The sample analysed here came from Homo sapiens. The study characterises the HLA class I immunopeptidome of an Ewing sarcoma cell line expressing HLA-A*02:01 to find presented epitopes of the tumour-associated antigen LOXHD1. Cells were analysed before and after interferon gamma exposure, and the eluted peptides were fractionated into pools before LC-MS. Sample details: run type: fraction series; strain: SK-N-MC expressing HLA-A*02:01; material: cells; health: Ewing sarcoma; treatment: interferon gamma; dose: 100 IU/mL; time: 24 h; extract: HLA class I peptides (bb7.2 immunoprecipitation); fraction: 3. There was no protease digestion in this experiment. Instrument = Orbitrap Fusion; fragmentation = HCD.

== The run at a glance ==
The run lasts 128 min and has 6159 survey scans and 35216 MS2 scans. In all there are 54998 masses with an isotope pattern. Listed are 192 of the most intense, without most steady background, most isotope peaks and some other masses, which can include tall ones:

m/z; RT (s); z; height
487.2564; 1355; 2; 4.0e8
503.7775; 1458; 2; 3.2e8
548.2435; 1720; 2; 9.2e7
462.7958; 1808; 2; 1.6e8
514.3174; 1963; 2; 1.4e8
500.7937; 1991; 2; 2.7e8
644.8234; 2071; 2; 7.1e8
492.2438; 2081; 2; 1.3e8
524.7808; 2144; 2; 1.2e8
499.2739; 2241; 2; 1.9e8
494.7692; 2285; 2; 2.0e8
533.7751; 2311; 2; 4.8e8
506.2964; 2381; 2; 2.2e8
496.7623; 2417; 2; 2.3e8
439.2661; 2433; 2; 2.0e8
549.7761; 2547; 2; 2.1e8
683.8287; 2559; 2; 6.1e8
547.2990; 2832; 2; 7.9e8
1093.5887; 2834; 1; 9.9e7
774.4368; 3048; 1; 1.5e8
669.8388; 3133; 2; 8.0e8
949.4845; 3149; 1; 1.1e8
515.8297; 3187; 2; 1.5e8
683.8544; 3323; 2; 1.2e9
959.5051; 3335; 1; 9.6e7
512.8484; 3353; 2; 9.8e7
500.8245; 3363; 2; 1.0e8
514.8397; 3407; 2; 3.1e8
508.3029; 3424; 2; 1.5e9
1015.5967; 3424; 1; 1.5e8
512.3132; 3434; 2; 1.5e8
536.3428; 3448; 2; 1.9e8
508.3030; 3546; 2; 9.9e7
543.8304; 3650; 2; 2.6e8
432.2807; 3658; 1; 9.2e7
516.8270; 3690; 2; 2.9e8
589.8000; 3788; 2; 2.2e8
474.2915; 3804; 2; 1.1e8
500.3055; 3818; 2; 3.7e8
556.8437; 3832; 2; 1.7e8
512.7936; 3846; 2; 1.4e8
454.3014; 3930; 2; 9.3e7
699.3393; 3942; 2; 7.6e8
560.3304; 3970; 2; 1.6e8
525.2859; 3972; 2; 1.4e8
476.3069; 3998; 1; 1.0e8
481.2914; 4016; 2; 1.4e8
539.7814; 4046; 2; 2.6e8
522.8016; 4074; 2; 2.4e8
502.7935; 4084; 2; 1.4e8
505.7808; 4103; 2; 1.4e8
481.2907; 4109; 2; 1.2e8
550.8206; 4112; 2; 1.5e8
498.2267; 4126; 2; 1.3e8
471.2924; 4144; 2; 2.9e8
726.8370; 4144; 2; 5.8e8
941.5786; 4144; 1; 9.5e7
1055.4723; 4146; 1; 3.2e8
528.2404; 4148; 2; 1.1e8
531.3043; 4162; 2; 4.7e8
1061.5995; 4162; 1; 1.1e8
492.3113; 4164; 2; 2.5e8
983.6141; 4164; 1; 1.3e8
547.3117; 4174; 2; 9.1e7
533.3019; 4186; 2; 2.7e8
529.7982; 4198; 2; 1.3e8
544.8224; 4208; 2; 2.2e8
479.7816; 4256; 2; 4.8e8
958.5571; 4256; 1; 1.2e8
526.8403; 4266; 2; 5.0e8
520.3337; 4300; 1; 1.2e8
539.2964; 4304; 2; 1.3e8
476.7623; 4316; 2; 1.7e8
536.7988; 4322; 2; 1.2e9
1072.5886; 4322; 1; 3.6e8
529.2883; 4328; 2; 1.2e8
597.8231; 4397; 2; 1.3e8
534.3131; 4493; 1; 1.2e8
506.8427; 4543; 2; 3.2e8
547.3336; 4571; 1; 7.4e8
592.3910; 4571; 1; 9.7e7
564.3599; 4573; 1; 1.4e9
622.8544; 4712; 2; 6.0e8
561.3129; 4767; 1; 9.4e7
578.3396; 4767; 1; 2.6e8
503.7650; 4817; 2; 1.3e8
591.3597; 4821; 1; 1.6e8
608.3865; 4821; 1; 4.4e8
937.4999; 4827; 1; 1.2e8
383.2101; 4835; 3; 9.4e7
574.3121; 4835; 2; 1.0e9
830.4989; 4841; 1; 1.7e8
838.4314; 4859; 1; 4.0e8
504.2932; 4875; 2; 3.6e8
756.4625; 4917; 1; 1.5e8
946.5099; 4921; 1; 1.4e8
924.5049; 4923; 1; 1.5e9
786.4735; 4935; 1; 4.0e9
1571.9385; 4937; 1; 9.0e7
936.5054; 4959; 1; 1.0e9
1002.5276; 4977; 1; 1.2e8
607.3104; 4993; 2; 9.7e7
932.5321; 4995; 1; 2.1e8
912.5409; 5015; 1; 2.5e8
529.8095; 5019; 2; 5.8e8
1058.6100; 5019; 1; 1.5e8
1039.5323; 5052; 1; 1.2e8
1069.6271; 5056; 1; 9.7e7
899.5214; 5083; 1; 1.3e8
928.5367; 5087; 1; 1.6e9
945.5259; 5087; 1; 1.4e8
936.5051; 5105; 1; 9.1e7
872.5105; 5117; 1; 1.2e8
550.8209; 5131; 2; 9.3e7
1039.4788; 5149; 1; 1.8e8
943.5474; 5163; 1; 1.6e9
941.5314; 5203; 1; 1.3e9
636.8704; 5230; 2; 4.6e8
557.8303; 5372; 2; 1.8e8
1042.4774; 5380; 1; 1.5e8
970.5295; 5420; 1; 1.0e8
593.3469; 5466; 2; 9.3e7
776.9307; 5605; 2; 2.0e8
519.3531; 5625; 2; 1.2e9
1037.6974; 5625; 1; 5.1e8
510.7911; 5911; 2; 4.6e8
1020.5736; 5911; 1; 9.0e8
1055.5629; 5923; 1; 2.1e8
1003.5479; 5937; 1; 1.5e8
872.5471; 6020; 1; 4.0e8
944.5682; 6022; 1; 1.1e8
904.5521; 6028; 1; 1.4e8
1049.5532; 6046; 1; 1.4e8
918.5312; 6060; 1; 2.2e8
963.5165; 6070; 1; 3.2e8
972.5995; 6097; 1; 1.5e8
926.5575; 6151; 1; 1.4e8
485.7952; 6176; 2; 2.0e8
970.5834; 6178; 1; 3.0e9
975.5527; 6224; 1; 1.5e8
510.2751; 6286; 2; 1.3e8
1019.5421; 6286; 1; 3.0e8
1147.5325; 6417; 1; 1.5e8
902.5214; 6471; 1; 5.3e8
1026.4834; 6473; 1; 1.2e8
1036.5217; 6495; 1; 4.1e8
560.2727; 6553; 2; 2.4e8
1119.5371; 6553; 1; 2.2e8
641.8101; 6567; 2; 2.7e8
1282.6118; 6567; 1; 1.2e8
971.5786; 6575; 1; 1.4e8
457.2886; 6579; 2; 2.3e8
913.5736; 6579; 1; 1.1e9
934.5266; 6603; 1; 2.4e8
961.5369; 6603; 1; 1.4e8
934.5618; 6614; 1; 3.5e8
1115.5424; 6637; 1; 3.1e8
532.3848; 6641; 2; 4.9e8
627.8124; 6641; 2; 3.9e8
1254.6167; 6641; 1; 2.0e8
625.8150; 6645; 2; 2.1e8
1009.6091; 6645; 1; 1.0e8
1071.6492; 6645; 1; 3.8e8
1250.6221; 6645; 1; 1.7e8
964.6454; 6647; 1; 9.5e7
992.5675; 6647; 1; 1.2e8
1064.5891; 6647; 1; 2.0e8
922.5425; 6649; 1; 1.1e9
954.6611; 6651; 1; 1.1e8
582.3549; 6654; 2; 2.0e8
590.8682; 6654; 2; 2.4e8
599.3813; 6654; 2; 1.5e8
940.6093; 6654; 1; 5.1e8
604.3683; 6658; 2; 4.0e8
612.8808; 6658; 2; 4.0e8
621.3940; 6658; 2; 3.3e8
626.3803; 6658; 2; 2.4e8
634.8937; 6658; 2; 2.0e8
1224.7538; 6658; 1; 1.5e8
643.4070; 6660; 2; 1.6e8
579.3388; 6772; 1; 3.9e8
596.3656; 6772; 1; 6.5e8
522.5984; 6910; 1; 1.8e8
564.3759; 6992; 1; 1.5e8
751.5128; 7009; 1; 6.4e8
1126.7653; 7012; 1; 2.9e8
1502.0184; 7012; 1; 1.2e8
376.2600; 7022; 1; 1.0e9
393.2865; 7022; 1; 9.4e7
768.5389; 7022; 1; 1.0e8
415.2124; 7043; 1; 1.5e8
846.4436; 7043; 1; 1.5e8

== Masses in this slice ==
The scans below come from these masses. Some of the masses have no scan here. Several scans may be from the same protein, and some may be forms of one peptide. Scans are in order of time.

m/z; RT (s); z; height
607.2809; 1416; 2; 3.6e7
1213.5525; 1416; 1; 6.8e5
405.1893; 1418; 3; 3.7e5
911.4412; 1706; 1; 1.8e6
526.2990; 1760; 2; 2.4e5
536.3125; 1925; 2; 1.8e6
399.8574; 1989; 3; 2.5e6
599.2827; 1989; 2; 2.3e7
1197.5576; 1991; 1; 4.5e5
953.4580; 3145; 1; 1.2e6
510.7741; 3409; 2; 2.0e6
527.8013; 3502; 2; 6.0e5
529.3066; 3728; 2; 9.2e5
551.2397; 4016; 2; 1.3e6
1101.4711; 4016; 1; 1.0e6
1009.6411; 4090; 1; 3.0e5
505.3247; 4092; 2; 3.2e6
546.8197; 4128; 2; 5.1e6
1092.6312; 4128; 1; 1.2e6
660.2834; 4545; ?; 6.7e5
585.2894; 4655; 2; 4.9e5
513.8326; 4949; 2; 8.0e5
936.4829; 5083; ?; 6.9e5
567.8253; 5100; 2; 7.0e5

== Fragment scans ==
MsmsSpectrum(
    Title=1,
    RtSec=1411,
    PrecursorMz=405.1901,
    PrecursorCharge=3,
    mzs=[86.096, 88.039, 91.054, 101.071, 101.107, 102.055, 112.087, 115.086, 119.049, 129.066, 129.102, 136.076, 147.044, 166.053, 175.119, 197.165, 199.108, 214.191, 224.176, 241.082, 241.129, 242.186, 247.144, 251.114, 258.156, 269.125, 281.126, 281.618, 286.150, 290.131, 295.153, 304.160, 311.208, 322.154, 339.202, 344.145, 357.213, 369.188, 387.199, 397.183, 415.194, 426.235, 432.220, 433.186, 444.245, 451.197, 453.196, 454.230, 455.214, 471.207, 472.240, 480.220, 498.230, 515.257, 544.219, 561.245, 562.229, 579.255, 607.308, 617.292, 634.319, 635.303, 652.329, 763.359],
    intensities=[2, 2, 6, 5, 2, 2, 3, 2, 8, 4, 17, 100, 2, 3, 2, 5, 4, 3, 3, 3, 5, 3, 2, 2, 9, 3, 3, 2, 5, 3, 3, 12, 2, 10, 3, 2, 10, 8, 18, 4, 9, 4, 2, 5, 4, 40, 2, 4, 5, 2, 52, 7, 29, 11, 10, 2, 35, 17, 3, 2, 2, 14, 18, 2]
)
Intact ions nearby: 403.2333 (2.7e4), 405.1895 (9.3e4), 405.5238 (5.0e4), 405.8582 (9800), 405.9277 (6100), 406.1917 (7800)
Potential peptides: {"KLDDYQERM[Oxidation]": "firm"}
Protein: Caprin-1 (CAPRIN1, Q14444)
Peaks accounted for: imm. L/I (86.096), imm. D (88.039), imm. Q (101.071), a1 (101.107), imm. E (102.055), imm. R-NH3 (112.087), imm. Y (136.076), y1 (166.053), a2 (214.191), b2-H2O (224.176), b2 (242.186), y2-CH4SO (258.156), y4-H2O 2+ (281.126), y4-NH3 2+ (281.618), internal-ER (286.150), y4 2+ (290.131), y2 (322.154), b3-H2O (339.202), internal-LDD (344.145), b3 (357.213), y3-CH4SO (387.199), y3-H2O (433.186), a4 (444.245), y3 (451.197), b4-H2O (454.230), b4-NH3 (455.214), b4 (472.240), y4-CH4SO (515.257), y4-H2O (561.245), y4-NH3 (562.229), y4 (579.255), a5 (607.308), b5-H2O (617.292), b5 (635.303), b6 (763.359)

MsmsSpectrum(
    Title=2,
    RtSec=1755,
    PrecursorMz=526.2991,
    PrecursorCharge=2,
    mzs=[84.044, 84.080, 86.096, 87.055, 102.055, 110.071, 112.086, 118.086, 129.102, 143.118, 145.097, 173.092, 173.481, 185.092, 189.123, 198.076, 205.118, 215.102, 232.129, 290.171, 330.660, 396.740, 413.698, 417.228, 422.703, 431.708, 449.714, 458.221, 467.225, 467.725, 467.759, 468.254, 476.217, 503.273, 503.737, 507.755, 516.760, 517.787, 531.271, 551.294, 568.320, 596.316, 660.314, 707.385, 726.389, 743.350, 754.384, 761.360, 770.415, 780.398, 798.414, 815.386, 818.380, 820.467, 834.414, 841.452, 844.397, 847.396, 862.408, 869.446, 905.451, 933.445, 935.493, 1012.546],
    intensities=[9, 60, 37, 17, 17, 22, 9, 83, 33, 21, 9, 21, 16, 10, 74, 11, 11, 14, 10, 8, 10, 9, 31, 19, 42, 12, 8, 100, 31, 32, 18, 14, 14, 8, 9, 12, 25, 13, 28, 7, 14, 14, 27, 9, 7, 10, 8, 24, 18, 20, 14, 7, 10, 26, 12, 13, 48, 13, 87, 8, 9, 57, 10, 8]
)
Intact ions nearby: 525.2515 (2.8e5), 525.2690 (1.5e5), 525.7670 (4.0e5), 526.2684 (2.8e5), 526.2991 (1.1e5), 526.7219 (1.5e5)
Potential peptides: {"KPLHSSGINV": "good"}
Protein: Caprin-1 (CAPRIN1, Q14444)
Peaks accounted for: imm. K-NH3 (84.080), imm. L/I (86.096), imm. N (87.055), imm. H (110.071), y1 (118.086), y2-NH3 (215.102), y2 (232.129), b9 2+ (467.759), prec-NH3 2+ (517.787), b7 (707.385), b8 (820.467)
Apparently also in the isolation window: RLM[Oxidation]NETTAV, charge 2, m/z 525.77; its peaks: y2 (189.123), y3 (290.171), b3 (417.228), b4 (531.271), b5 (660.314), b6 (761.360), b7 (862.408), b8 (933.445)

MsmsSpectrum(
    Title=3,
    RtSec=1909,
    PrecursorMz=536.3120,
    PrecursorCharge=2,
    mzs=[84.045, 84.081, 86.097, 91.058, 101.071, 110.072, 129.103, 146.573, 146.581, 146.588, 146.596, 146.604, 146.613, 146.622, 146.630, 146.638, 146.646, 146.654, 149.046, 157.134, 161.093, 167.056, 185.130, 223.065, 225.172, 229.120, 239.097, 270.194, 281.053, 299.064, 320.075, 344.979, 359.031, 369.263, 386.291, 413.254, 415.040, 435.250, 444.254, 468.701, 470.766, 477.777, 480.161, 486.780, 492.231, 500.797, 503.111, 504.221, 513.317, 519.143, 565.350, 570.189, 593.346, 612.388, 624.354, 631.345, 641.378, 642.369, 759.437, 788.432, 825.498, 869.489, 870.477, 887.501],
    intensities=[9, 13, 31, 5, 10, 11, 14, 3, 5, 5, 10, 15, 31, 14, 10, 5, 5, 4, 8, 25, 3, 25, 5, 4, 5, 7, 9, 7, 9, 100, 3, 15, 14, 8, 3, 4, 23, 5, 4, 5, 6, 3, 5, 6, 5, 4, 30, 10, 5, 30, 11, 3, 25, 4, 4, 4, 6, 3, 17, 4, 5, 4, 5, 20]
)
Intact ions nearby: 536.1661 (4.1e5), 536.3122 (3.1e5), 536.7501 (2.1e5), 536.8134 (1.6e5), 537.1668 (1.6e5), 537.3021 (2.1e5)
Potential peptides: {"RLVKDQEAL": "good"}
Protein: Myb-binding protein 1A (MYBBP1A, Q9BQG0)
Peaks accounted for: imm. E-H2O (84.045), imm. K-NH3 (84.081), imm. L/I (86.097), imm. Q (101.071), y2-H2O (185.130), b2 (270.194), b3 (369.263), b7 2+ (435.250), b8 2+ (470.766), b5 (612.388), b7 (869.489)

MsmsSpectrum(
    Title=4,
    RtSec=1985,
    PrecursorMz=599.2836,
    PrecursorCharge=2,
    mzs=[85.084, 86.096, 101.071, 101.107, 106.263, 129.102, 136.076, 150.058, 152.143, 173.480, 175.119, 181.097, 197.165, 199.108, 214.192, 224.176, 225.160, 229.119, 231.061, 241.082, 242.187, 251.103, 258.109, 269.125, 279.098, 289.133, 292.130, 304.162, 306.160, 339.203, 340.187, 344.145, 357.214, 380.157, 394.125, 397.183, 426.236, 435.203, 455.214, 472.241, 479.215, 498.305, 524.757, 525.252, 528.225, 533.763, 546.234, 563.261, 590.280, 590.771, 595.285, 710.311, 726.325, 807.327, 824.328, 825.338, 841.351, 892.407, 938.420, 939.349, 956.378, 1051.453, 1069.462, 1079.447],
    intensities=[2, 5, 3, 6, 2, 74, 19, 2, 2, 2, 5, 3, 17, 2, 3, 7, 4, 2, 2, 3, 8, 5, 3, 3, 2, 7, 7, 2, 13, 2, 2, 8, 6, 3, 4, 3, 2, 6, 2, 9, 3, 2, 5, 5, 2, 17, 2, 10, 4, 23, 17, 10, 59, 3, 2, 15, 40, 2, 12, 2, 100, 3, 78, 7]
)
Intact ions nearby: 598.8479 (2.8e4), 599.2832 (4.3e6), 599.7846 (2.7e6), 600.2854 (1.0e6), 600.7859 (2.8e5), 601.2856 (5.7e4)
Against scan 1, the neutral mass is about 16.00 Da lighter. The peaks in common include that scan's b2, b3 and b4. Shifted by that mass: scan 1's y1 to 150.058, y2 to 306.160, y3 to 435.203, y4 to 563.261.
Potential peptides: {"KLDDYQERM": "firm"}
Protein: Caprin-1 (CAPRIN1, Q14444)
Peaks accounted for: imm. L/I (86.096), imm. Q (101.071), a1 (101.107), imm. Y (136.076), y1 (150.058), a2 (214.192), b2-H2O (224.176), b2-NH3 (225.160), internal-LD (229.119), internal-DD (231.061), b2 (242.187), internal-DY-CO (251.103), internal-QE (258.109), internal-DY (279.098), y2-NH3 (289.133), internal-YQ (292.130), y2 (306.160), b3-H2O (339.203), b3-NH3 (340.187), internal-LDD (344.145), b3 (357.214), internal-DDY (394.125), y3 (435.203), b4-NH3 (455.214), b4 (472.241), b8 2+ (524.757), y4-NH3 (546.234), y4 (563.261), prec-H2O 2+ (590.280), prec-NH3 2+ (590.771), y5 (726.325), y6-NH3 (824.328), y6 (841.351), b7 (892.407), y7-NH3 (939.349), y7 (956.378), y8-H2O (1051.453), y8 (1069.462)

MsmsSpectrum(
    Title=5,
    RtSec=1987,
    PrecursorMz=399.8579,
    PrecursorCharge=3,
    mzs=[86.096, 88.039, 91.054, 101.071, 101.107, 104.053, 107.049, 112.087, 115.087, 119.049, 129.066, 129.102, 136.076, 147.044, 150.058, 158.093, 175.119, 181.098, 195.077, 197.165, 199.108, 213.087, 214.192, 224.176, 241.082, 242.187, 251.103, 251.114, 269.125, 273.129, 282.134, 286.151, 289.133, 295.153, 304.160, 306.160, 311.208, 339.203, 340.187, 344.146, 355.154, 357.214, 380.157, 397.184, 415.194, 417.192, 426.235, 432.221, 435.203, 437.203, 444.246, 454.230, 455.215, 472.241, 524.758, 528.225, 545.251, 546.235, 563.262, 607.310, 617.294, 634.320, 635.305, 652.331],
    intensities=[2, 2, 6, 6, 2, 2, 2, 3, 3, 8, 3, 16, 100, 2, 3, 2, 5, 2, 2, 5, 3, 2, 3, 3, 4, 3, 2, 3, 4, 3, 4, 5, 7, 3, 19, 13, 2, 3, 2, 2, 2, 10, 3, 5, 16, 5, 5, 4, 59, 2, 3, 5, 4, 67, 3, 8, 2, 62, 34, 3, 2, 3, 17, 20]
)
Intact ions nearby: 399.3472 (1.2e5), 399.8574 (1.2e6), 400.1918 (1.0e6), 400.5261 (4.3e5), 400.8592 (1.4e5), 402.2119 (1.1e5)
The same neutral mass as scan 4, in a different charge state and at about the same time. Shared peaks include that scan's b2, b3, b4, b8 2+, y1, y2, y3 and y4.
Potential peptides: {"KLDDYQERM": "firm"}
Protein: Caprin-1 (CAPRIN1, Q14444)
Peaks accounted for: imm. L/I (86.096), imm. D (88.039), imm. Q (101.071), a1 (101.107), imm. M (104.053), imm. R-NH3 (112.087), imm. Y (136.076), y1 (150.058), a2 (214.192), b2-H2O (224.176), b2 (242.187), y4-H2O 2+ (273.129), y4 2+ (282.134), internal-ER (286.151), y2-NH3 (289.133), y2 (306.160), b3-H2O (339.203), b3-NH3 (340.187), internal-LDD (344.146), y5-NH3 2+ (355.154), b3 (357.214), y3-H2O (417.192), y3 (435.203), a4 (444.246), b4-H2O (454.230), b4-NH3 (455.215), b4 (472.241), b8 2+ (524.758), y4-H2O (545.251), y4-NH3 (546.235), y4 (563.262), a5 (607.310), b5-H2O (617.294), b5 (635.305)

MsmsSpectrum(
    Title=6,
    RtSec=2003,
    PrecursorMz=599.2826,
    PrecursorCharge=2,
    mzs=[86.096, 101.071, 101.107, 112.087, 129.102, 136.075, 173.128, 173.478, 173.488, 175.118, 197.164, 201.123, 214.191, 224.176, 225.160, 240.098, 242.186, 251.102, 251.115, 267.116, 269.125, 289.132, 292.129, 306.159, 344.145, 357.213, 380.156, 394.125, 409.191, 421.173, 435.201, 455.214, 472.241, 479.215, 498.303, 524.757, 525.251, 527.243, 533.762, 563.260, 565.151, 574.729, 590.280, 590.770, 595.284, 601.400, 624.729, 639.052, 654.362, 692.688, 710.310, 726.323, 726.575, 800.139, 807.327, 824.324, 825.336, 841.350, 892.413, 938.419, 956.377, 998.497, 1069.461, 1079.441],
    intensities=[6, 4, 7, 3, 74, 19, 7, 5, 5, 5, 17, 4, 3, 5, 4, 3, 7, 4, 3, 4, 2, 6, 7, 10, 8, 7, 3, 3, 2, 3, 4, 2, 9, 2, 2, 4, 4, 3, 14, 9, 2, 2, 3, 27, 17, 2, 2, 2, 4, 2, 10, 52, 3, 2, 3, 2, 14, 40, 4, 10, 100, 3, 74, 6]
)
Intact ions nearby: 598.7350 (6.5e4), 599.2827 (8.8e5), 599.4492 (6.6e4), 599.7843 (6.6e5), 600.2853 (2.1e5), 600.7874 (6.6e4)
Same neutral mass as scan 5, in a different charge state and at about the same time. Recurring here: that scan's b2, b3, b4, b8 2+, y2, y3 and y4.
Potential peptides: {"KLDDYQERM": "firm"}
Protein: Caprin-1 (CAPRIN1, Q14444)
Peaks accounted for: imm. L/I (86.096), imm. Q (101.071), a1 (101.107), imm. R-NH3 (112.087), imm. Y (136.075), a2 (214.191), b2-H2O (224.176), b2-NH3 (225.160), b2 (242.186), y2-NH3 (289.132), internal-YQ (292.129), y2 (306.159), internal-LDD (344.145), b3 (357.213), internal-DDY (394.125), internal-YQE (421.173), y3 (435.201), b4-NH3 (455.214), b4 (472.241), b8 2+ (524.757), y4 (563.260), prec-H2O 2+ (590.280), prec-NH3 2+ (590.770), y5 (726.323), y6-NH3 (824.324), y6 (841.350), y7 (956.377), y8 (1069.461)

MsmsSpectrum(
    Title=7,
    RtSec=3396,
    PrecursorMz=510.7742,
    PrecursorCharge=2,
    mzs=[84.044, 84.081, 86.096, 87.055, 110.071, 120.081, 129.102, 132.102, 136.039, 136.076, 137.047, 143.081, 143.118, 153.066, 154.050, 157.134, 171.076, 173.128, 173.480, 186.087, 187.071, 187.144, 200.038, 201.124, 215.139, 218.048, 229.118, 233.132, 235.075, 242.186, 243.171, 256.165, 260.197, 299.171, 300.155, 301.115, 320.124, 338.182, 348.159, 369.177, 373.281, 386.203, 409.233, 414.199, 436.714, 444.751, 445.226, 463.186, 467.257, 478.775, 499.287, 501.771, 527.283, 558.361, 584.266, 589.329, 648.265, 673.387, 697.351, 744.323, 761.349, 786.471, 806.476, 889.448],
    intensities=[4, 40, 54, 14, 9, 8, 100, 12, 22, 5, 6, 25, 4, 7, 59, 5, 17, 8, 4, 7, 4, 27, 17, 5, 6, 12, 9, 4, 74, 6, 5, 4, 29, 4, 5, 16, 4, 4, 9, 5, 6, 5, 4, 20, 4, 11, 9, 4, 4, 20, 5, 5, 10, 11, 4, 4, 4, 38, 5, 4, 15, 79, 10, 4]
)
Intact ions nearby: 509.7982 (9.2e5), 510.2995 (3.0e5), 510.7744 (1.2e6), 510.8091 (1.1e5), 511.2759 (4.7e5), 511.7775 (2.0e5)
Potential peptides: {"SM[Oxidation]IDANLKL": "firm"}
Protein: Conserved oligomeric Golgi complex subunit 4 (COG4, Q9H9E3)
Peaks accounted for: imm. K-NH3 (84.081), imm. L/I (86.096), imm. N (87.055), y1 (132.102), b2-CH4SO (171.076), b2 (235.075), y2-H2O (242.186), y2-NH3 (243.171), y2 (260.197), internal-ANL (299.171), internal-IDA (300.155), internal-DAN (301.115), b3 (348.159), y3 (373.281), internal-IDAN (414.199), b8-NH3 2+ (436.714), b8 2+ (445.226), b4 (463.186), y8 2+ (467.257), prec-CH4SO 2+ (478.775), prec-H2O 2+ (501.771), y5 (558.361), b6-CH4SO (584.266), b6 (648.265), y6 (673.387), b7-CH4SO (697.351), b7-NH3 (744.323), b7 (761.349), y7 (786.471), b8 (889.448)

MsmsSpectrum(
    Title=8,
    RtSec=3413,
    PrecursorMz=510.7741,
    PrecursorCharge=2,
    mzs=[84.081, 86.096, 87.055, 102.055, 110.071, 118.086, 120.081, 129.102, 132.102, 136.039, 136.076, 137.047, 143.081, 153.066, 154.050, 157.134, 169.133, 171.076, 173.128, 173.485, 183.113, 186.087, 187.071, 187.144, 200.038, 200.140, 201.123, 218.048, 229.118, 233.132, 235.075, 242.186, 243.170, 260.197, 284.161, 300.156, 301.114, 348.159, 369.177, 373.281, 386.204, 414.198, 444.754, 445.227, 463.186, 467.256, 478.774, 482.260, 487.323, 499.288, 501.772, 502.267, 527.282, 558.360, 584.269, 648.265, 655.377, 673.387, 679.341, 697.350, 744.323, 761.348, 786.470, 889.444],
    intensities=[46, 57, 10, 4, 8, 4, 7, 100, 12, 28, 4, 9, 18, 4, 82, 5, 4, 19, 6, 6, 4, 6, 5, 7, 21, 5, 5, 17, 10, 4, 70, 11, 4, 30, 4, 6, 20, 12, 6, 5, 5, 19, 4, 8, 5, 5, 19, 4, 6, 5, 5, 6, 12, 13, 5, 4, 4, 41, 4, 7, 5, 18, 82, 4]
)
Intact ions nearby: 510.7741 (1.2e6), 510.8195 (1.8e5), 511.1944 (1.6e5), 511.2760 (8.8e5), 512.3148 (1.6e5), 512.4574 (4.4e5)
Same precursor as scan 7 and at about the same time. Recurring here: scan 7's b8 2+, y1, y2, y3, y5, y6, y7 and y8 2+.
Potential peptides: {"SM[Oxidation]IDANLKL": "firm"}
Protein: Conserved oligomeric Golgi complex subunit 4 (COG4, Q9H9E3)
Peaks accounted for: imm. K-NH3 (84.081), imm. L/I (86.096), imm. N (87.055), y1 (132.102), b2-CH4SO (171.076), internal-AN (186.087), internal-DA (187.071), internal-ID-CO (201.123), internal-ID (229.118), b2 (235.075), y2-H2O (242.186), y2-NH3 (243.170), y2 (260.197), b3-CH4SO (284.161), internal-IDA (300.156), internal-DAN (301.114), b3 (348.159), y3 (373.281), internal-IDAN (414.198), b8 2+ (445.227), b4 (463.186), y8 2+ (467.256), prec-CH4SO 2+ (478.774), y4 (487.323), prec-H2O 2+ (501.772), y5 (558.360), b6-CH4SO (584.269), b6 (648.265), y6-H2O (655.377), y6 (673.387), b7-CH4SO (697.350), b7-NH3 (744.323), b7 (761.348), y7 (786.470), b8 (889.444)

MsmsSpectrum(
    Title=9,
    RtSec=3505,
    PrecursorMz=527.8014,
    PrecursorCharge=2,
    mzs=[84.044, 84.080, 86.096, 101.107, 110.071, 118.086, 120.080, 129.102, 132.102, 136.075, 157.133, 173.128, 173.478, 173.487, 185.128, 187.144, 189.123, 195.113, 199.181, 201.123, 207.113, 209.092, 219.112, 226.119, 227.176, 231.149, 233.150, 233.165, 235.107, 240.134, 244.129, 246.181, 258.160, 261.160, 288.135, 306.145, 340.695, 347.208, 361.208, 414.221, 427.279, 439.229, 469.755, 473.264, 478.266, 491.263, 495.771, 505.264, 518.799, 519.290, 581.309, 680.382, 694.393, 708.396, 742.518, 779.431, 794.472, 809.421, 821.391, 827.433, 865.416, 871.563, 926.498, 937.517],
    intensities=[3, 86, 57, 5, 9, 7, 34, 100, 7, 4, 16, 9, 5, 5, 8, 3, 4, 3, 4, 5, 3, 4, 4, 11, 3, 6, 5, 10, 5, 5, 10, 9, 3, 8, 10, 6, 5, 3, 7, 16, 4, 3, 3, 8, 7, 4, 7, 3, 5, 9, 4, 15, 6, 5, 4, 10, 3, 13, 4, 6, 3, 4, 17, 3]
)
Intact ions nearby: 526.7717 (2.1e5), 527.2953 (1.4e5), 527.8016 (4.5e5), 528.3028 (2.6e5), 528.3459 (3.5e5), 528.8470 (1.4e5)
Potential peptides: {"KFASFIDKV": "firm"}
Protein: Keratin, type II cytoskeletal 2 epidermal (KRT2, P35908) (or a close relative), a common contaminant
Peaks accounted for: imm. K-NH3 (84.080), imm. L/I (86.096), a1 (101.107), y1 (118.086), imm. F (120.080), y2 (246.181), b2-H2O (258.160), internal-FAS-H2O (288.135), internal-FAS (306.145), b3 (347.208), y3 (361.208), prec-H2O 2+ (518.799), prec-NH3 2+ (519.290), b5 (581.309), b6 (694.393), y6 (708.396), y7 (779.431), b7 (809.421), y8 (926.498), b8 (937.517)

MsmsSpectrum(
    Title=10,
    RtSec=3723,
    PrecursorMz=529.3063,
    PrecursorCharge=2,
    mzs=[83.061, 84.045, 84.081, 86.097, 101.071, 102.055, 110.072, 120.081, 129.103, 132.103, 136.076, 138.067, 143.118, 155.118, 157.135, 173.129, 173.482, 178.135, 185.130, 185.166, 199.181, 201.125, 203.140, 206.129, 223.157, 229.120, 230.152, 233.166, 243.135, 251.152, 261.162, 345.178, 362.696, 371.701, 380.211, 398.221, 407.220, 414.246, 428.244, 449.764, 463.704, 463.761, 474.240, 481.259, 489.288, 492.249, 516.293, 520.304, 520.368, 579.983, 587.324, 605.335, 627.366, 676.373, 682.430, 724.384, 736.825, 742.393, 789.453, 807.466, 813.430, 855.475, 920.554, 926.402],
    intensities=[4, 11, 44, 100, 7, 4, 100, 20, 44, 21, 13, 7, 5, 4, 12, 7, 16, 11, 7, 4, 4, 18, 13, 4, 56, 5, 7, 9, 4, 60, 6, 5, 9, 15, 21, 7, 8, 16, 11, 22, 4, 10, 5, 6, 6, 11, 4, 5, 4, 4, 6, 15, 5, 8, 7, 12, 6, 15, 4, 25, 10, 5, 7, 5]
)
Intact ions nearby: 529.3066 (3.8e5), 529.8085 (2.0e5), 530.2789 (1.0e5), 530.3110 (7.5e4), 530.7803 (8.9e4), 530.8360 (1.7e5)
Potential peptides: {"HLFTKDIAL": "firm"}
Protein: Proteasome adapter and scaffold protein ECM29 (ECPAS, Q5VYK3)
Peaks accounted for: imm. K-NH3 (84.081), imm. L/I (86.097), imm. H (110.072), imm. F (120.081), y1 (132.103), y2-H2O (185.130), internal-DI-CO (201.125), y2 (203.140), a2 (223.157), internal-DI (229.120), internal-TK (230.152), internal-LF-CO (233.166), b2 (251.152), internal-LF (261.162), internal-TKD (345.178), b6-H2O 2+ (362.696), b6 2+ (371.701), b3-H2O (380.211), b3 (398.221), b7 2+ (428.244), b8 2+ (463.761), b4-H2O (481.259), internal-FTKD (492.249), prec-H2O 2+ (520.304), b5 (627.366), b6-H2O (724.384), b6 (742.393), y7-H2O (789.453), y7 (807.466), b7 (855.475), y8 (920.554)

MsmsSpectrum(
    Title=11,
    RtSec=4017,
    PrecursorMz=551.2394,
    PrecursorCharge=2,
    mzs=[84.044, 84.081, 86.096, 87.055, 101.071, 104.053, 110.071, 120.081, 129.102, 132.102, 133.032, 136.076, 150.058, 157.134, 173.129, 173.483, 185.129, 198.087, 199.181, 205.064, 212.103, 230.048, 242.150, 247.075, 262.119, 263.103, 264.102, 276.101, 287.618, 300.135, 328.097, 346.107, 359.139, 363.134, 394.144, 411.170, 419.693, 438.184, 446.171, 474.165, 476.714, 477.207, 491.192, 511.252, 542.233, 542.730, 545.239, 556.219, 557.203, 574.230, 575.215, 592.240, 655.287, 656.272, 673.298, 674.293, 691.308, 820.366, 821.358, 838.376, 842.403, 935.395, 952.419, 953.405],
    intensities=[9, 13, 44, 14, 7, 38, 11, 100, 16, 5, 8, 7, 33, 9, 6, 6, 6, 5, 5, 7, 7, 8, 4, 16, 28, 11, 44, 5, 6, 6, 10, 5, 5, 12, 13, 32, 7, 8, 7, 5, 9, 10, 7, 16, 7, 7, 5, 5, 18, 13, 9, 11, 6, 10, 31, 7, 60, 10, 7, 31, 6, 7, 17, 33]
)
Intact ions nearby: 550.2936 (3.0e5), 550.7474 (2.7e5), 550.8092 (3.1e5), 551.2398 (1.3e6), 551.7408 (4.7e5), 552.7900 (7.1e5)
Potential peptides: {"QSM[Oxidation]QTVFNM": "firm"}
Protein: Caprin-1 (CAPRIN1, Q14444)
Peaks accounted for: imm. Q-NH3 (84.044), imm. N (87.055), a1 (101.071), imm. M (104.053), imm. F (120.081), y1 (150.058), b2-H2O (198.087), y2-NH3 (247.075), internal-FN (262.119), y2 (264.102), internal-M[Oxidation]Q (276.101), b3-NH3 (346.107), b3 (363.134), y3-NH3 (394.144), y3 (411.170), b4-NH3 (474.165), b4 (491.192), prec-H2O 2+ (542.233), prec-NH3 2+ (542.730), b5-H2O (574.230), b5-NH3 (575.215), b5 (592.240), b6-H2O (673.298), b6 (691.308), b7-H2O (820.366), b7-NH3 (821.358), b7 (838.376), b8-NH3 (935.395), b8 (952.419)

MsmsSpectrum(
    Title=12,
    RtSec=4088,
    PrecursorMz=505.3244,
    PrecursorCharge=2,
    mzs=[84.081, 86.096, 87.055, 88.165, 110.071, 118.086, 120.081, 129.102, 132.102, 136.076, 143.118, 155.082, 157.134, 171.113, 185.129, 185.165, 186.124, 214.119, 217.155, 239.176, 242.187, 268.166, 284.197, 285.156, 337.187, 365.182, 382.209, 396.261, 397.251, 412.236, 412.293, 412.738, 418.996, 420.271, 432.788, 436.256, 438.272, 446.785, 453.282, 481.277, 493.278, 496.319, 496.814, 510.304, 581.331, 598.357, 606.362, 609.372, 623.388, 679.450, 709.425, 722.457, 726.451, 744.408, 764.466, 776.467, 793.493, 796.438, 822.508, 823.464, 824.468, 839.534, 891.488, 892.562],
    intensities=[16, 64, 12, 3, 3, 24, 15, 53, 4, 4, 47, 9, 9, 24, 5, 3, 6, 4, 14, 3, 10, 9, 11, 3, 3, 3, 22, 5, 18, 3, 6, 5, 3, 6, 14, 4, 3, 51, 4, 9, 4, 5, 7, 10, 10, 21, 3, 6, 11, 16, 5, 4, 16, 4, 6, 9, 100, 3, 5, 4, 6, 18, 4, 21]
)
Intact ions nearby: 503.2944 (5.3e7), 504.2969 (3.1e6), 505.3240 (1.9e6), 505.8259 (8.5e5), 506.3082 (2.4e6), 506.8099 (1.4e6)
Potential peptides: {"GLLKPGLNVV": "firm"}
Protein: Probable rRNA-processing protein EBP2 (EBNA1BP2, Q99848)
Peaks accounted for: imm. K-NH3 (84.081), imm. L/I (86.096), imm. N (87.055), y1 (118.086), a2 (143.118), internal-PG (155.082), b2 (171.113), internal-NV-CO (186.124), internal-NV (214.119), y2 (217.155), internal-LK (242.187), internal-PGL (268.166), b3 (284.197), internal-GLN (285.156), internal-PGLN (382.209), internal-LKPG (396.261), b8 2+ (397.251), b4 (412.293), y8 2+ (420.271), b9-NH3 2+ (438.272), b9 2+ (446.785), internal-PGLNV (481.277), prec-H2O 2+ (496.319), prec-NH3 2+ (496.814), y6-NH3 (581.331), y6 (598.357), b7 (679.450), y7-NH3 (709.425), y7 (726.451), b8-NH3 (776.467), b8 (793.493), y8-NH3 (822.508), y8 (839.534), b9 (892.562)

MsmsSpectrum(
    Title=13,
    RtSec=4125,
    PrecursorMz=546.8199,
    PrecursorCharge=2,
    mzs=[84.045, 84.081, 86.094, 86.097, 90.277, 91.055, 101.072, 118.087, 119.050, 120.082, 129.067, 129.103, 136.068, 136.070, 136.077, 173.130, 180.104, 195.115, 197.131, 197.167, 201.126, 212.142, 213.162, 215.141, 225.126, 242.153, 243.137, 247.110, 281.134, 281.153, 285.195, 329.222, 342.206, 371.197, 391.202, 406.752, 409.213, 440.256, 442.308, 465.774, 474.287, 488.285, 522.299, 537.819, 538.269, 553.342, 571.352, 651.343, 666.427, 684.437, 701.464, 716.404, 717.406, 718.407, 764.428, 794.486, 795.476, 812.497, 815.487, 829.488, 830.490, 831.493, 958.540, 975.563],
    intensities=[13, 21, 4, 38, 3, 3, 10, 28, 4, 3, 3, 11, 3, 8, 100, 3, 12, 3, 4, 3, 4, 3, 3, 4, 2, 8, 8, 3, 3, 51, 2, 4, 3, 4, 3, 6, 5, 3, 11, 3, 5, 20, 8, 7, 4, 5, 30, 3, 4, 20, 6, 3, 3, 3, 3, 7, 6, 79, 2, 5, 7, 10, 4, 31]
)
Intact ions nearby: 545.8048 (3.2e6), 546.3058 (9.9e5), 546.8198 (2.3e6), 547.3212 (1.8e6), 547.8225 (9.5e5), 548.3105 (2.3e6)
Potential peptides: {"KTVLELQYV": "firm"}
Protein: Caprin-1 (CAPRIN1, Q14444)
Peaks accounted for: imm. E-H2O (84.045), imm. K-NH3 (84.081), imm. L/I (86.097), imm. Q (101.072), y1 (118.087), imm. Y (136.077), internal-TV-CO (173.130), internal-TV (201.126), b2-H2O (212.142), internal-VL (213.162), internal-LE-CO (215.141), internal-LE-H2O (225.126), internal-LQ (242.153), internal-LE (243.137), y2 (281.153), b3 (329.222), internal-VLE (342.206), internal-ELQ (371.197), y3-H2O (391.202), b7 2+ (406.752), y3 (409.213), b4 (442.308), b8 2+ (488.285), y4 (522.299), prec-H2O 2+ (537.819), b5-H2O (553.342), b5 (571.352), y5 (651.343), b6-H2O (666.427), b6 (684.437), y6 (764.428), b7-H2O (794.486), b7-NH3 (795.476), b7 (812.497), b8-NH3 (958.540), b8 (975.563)

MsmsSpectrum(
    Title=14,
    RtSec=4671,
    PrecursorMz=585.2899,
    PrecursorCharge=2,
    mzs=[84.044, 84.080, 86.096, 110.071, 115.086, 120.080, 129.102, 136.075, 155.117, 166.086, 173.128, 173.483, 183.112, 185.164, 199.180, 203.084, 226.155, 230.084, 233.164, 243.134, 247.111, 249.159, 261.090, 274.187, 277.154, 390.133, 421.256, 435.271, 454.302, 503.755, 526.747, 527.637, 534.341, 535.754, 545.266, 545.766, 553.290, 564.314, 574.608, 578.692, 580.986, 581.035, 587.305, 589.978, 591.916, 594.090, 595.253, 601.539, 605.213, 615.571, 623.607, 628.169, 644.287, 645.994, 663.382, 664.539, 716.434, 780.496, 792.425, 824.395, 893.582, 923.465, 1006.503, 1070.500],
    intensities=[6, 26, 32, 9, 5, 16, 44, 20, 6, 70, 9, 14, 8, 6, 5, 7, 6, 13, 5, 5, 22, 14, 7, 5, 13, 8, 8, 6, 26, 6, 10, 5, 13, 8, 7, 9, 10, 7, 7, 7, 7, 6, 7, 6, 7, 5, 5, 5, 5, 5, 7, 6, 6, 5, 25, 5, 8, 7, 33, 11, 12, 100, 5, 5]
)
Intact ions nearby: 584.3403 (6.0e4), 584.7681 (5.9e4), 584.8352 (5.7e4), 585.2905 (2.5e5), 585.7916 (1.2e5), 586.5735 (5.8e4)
Potential peptides: {"VM[Oxidation]MEEIFRV": "firm"}
Protein: Bleomycin hydrolase (BLMH, Q13867)
Peaks accounted for: imm. E-H2O (84.044), imm. L/I (86.096), imm. F (120.080), b2-CH4SO (183.112), b2 (247.111), y2 (274.187), internal-MEE (390.133), y3 (421.256), y8-CH4SO 2+ (503.755), b8 2+ (526.747), y4 (534.341), y8 2+ (535.754), prec-CH4SO 2+ (553.290), y5 (663.382), y6 (792.425), y7 (923.465), y8-CH4SO (1006.503), y8 (1070.500)

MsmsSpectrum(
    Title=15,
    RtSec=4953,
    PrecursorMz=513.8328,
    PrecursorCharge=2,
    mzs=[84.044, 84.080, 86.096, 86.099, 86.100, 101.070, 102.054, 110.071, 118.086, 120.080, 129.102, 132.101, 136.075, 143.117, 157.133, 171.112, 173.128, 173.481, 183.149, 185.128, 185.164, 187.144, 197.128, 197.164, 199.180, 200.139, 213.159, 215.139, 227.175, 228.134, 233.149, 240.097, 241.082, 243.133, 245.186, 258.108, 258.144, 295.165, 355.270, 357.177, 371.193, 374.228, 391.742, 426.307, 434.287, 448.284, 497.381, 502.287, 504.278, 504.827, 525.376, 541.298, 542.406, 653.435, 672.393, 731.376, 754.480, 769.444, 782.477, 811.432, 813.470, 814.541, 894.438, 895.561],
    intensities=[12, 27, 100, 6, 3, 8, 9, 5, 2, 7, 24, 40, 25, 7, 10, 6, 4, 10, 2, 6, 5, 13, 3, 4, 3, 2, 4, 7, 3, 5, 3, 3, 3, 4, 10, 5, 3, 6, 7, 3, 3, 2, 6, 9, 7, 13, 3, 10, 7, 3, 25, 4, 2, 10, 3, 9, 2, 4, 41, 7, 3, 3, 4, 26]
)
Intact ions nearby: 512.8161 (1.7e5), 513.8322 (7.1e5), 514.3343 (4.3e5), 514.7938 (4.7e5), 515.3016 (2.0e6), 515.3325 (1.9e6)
Potential peptides: {"KLLAVQELL": "firm"}
Protein: Endonuclease/exonuclease/phosphatase family domain-containing protein 1 (EEPD1, Q7L9B9)
Peaks accounted for: imm. E-H2O (84.044), imm. K-NH3 (84.080), imm. L/I (86.096), imm. Q (101.070), imm. E (102.054), y1 (132.101), internal-AV-CO (143.117), internal-LA-CO (157.133), internal-AV (171.112), internal-LA (185.128), internal-VQ-CO (200.139), internal-EL-CO (215.139), y2-H2O (227.175), internal-VQ (228.134), internal-QE-H2O (240.097), internal-EL (243.133), y2 (245.186), internal-QE (258.108), b3 (355.270), internal-VQE (357.177), internal-QEL (371.193), y3 (374.228), b7 2+ (391.742), b4 (426.307), b8 2+ (448.284), a5 (497.381), y4 (502.287), prec-H2O 2+ (504.827), b5 (525.376), b6 (653.435), y6 (672.393), a7 (754.480), b7 (782.477), b8 (895.561)

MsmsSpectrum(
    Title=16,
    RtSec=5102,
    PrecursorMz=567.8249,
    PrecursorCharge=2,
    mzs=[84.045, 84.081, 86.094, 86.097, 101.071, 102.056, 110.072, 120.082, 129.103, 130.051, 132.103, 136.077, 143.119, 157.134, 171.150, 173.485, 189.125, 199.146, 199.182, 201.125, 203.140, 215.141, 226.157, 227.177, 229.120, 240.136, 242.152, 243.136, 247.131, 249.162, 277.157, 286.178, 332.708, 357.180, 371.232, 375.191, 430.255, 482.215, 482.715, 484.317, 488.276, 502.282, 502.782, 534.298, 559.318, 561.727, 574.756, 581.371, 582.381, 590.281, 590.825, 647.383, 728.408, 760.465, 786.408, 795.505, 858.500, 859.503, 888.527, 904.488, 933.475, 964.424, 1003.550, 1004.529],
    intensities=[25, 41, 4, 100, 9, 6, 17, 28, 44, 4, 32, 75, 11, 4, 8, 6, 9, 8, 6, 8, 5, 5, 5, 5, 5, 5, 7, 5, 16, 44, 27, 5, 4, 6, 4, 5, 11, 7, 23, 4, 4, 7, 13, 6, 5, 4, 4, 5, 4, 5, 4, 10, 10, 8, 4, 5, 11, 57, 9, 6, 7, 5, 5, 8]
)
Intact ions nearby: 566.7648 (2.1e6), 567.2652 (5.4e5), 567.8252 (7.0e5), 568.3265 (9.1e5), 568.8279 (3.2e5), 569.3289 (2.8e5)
Potential peptides: {"YLKEILQDL": "firm"}
Protein: Proteasome adapter and scaffold protein ECM29 (ECPAS, Q5VYK3)
Peaks accounted for: imm. E-H2O (84.045), imm. K-NH3 (84.081), imm. L/I (86.097), imm. Q (101.071), imm. E (102.056), y1 (132.103), imm. Y (136.077), internal-IL-CO (199.182), internal-EI-CO (215.141), internal-IL (227.177), y2-H2O (229.120), internal-LQ (242.152), internal-EI (243.136), y2 (247.131), a2 (249.162), b2 (277.157), y3-H2O (357.180), internal-LKE (371.232), y3 (375.191), internal-LKEI (484.317), y4 (488.276), b8 2+ (502.282), b4 (534.298), prec-NH3 2+ (559.318), b5 (647.383), b6 (760.465), y7 (858.500), b7 (888.527), b8 (1003.550)

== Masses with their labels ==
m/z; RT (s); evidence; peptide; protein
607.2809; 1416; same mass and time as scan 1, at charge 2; KLDDYQERM[Oxidation]; CAPRIN1
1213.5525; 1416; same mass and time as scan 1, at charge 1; KLDDYQERM[Oxidation]; CAPRIN1
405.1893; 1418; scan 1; KLDDYQERM[Oxidation]; CAPRIN1
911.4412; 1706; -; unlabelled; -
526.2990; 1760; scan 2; KPLHSSGINV; CAPRIN1
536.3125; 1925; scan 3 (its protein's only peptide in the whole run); RLVKDQEAL; MYBBP1A (rests on one peptide)
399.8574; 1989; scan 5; KLDDYQERM; CAPRIN1
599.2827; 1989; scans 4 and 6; KLDDYQERM; CAPRIN1
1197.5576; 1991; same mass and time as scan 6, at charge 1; KLDDYQERM; CAPRIN1
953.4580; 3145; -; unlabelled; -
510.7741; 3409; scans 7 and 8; SM[Oxidation]IDANLKL; COG4
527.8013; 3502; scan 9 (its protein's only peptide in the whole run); KFASFIDKV; KRT2 (or a close relative), a contaminant (rests on one peptide)
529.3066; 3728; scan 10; HLFTKDIAL; ECPAS
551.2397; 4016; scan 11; QSM[Oxidation]QTVFNM; CAPRIN1
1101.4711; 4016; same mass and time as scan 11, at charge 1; QSM[Oxidation]QTVFNM; CAPRIN1
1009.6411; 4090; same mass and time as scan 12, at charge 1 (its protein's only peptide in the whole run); GLLKPGLNVV; EBNA1BP2 (rests on one peptide)
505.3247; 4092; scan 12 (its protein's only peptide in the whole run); GLLKPGLNVV; EBNA1BP2 (rests on one peptide)
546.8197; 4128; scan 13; KTVLELQYV; CAPRIN1
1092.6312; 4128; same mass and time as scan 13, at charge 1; KTVLELQYV; CAPRIN1
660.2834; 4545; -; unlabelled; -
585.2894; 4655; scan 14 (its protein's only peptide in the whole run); VM[Oxidation]MEEIFRV; BLMH (rests on one peptide)
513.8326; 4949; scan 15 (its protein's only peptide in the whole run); KLLAVQELL; EEPD1 (rests on one peptide)
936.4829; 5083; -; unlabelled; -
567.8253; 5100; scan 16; YLKEILQDL; ECPAS

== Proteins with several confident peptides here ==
- Scans 1, 2, 4, 5, 6, 11 and 13: 4 peptides of Caprin-1 (CAPRIN1, Q14444). These scans cover residues 74-82, 147-155, 499-508 and 514-522 of its 709 residues.
- Scans 10 and 16: 2 peptides of Proteasome adapter and scaffold protein ECM29 (ECPAS, Q5VYK3). These scans cover residues 432-440 and 1159-1167 of its 1845 residues.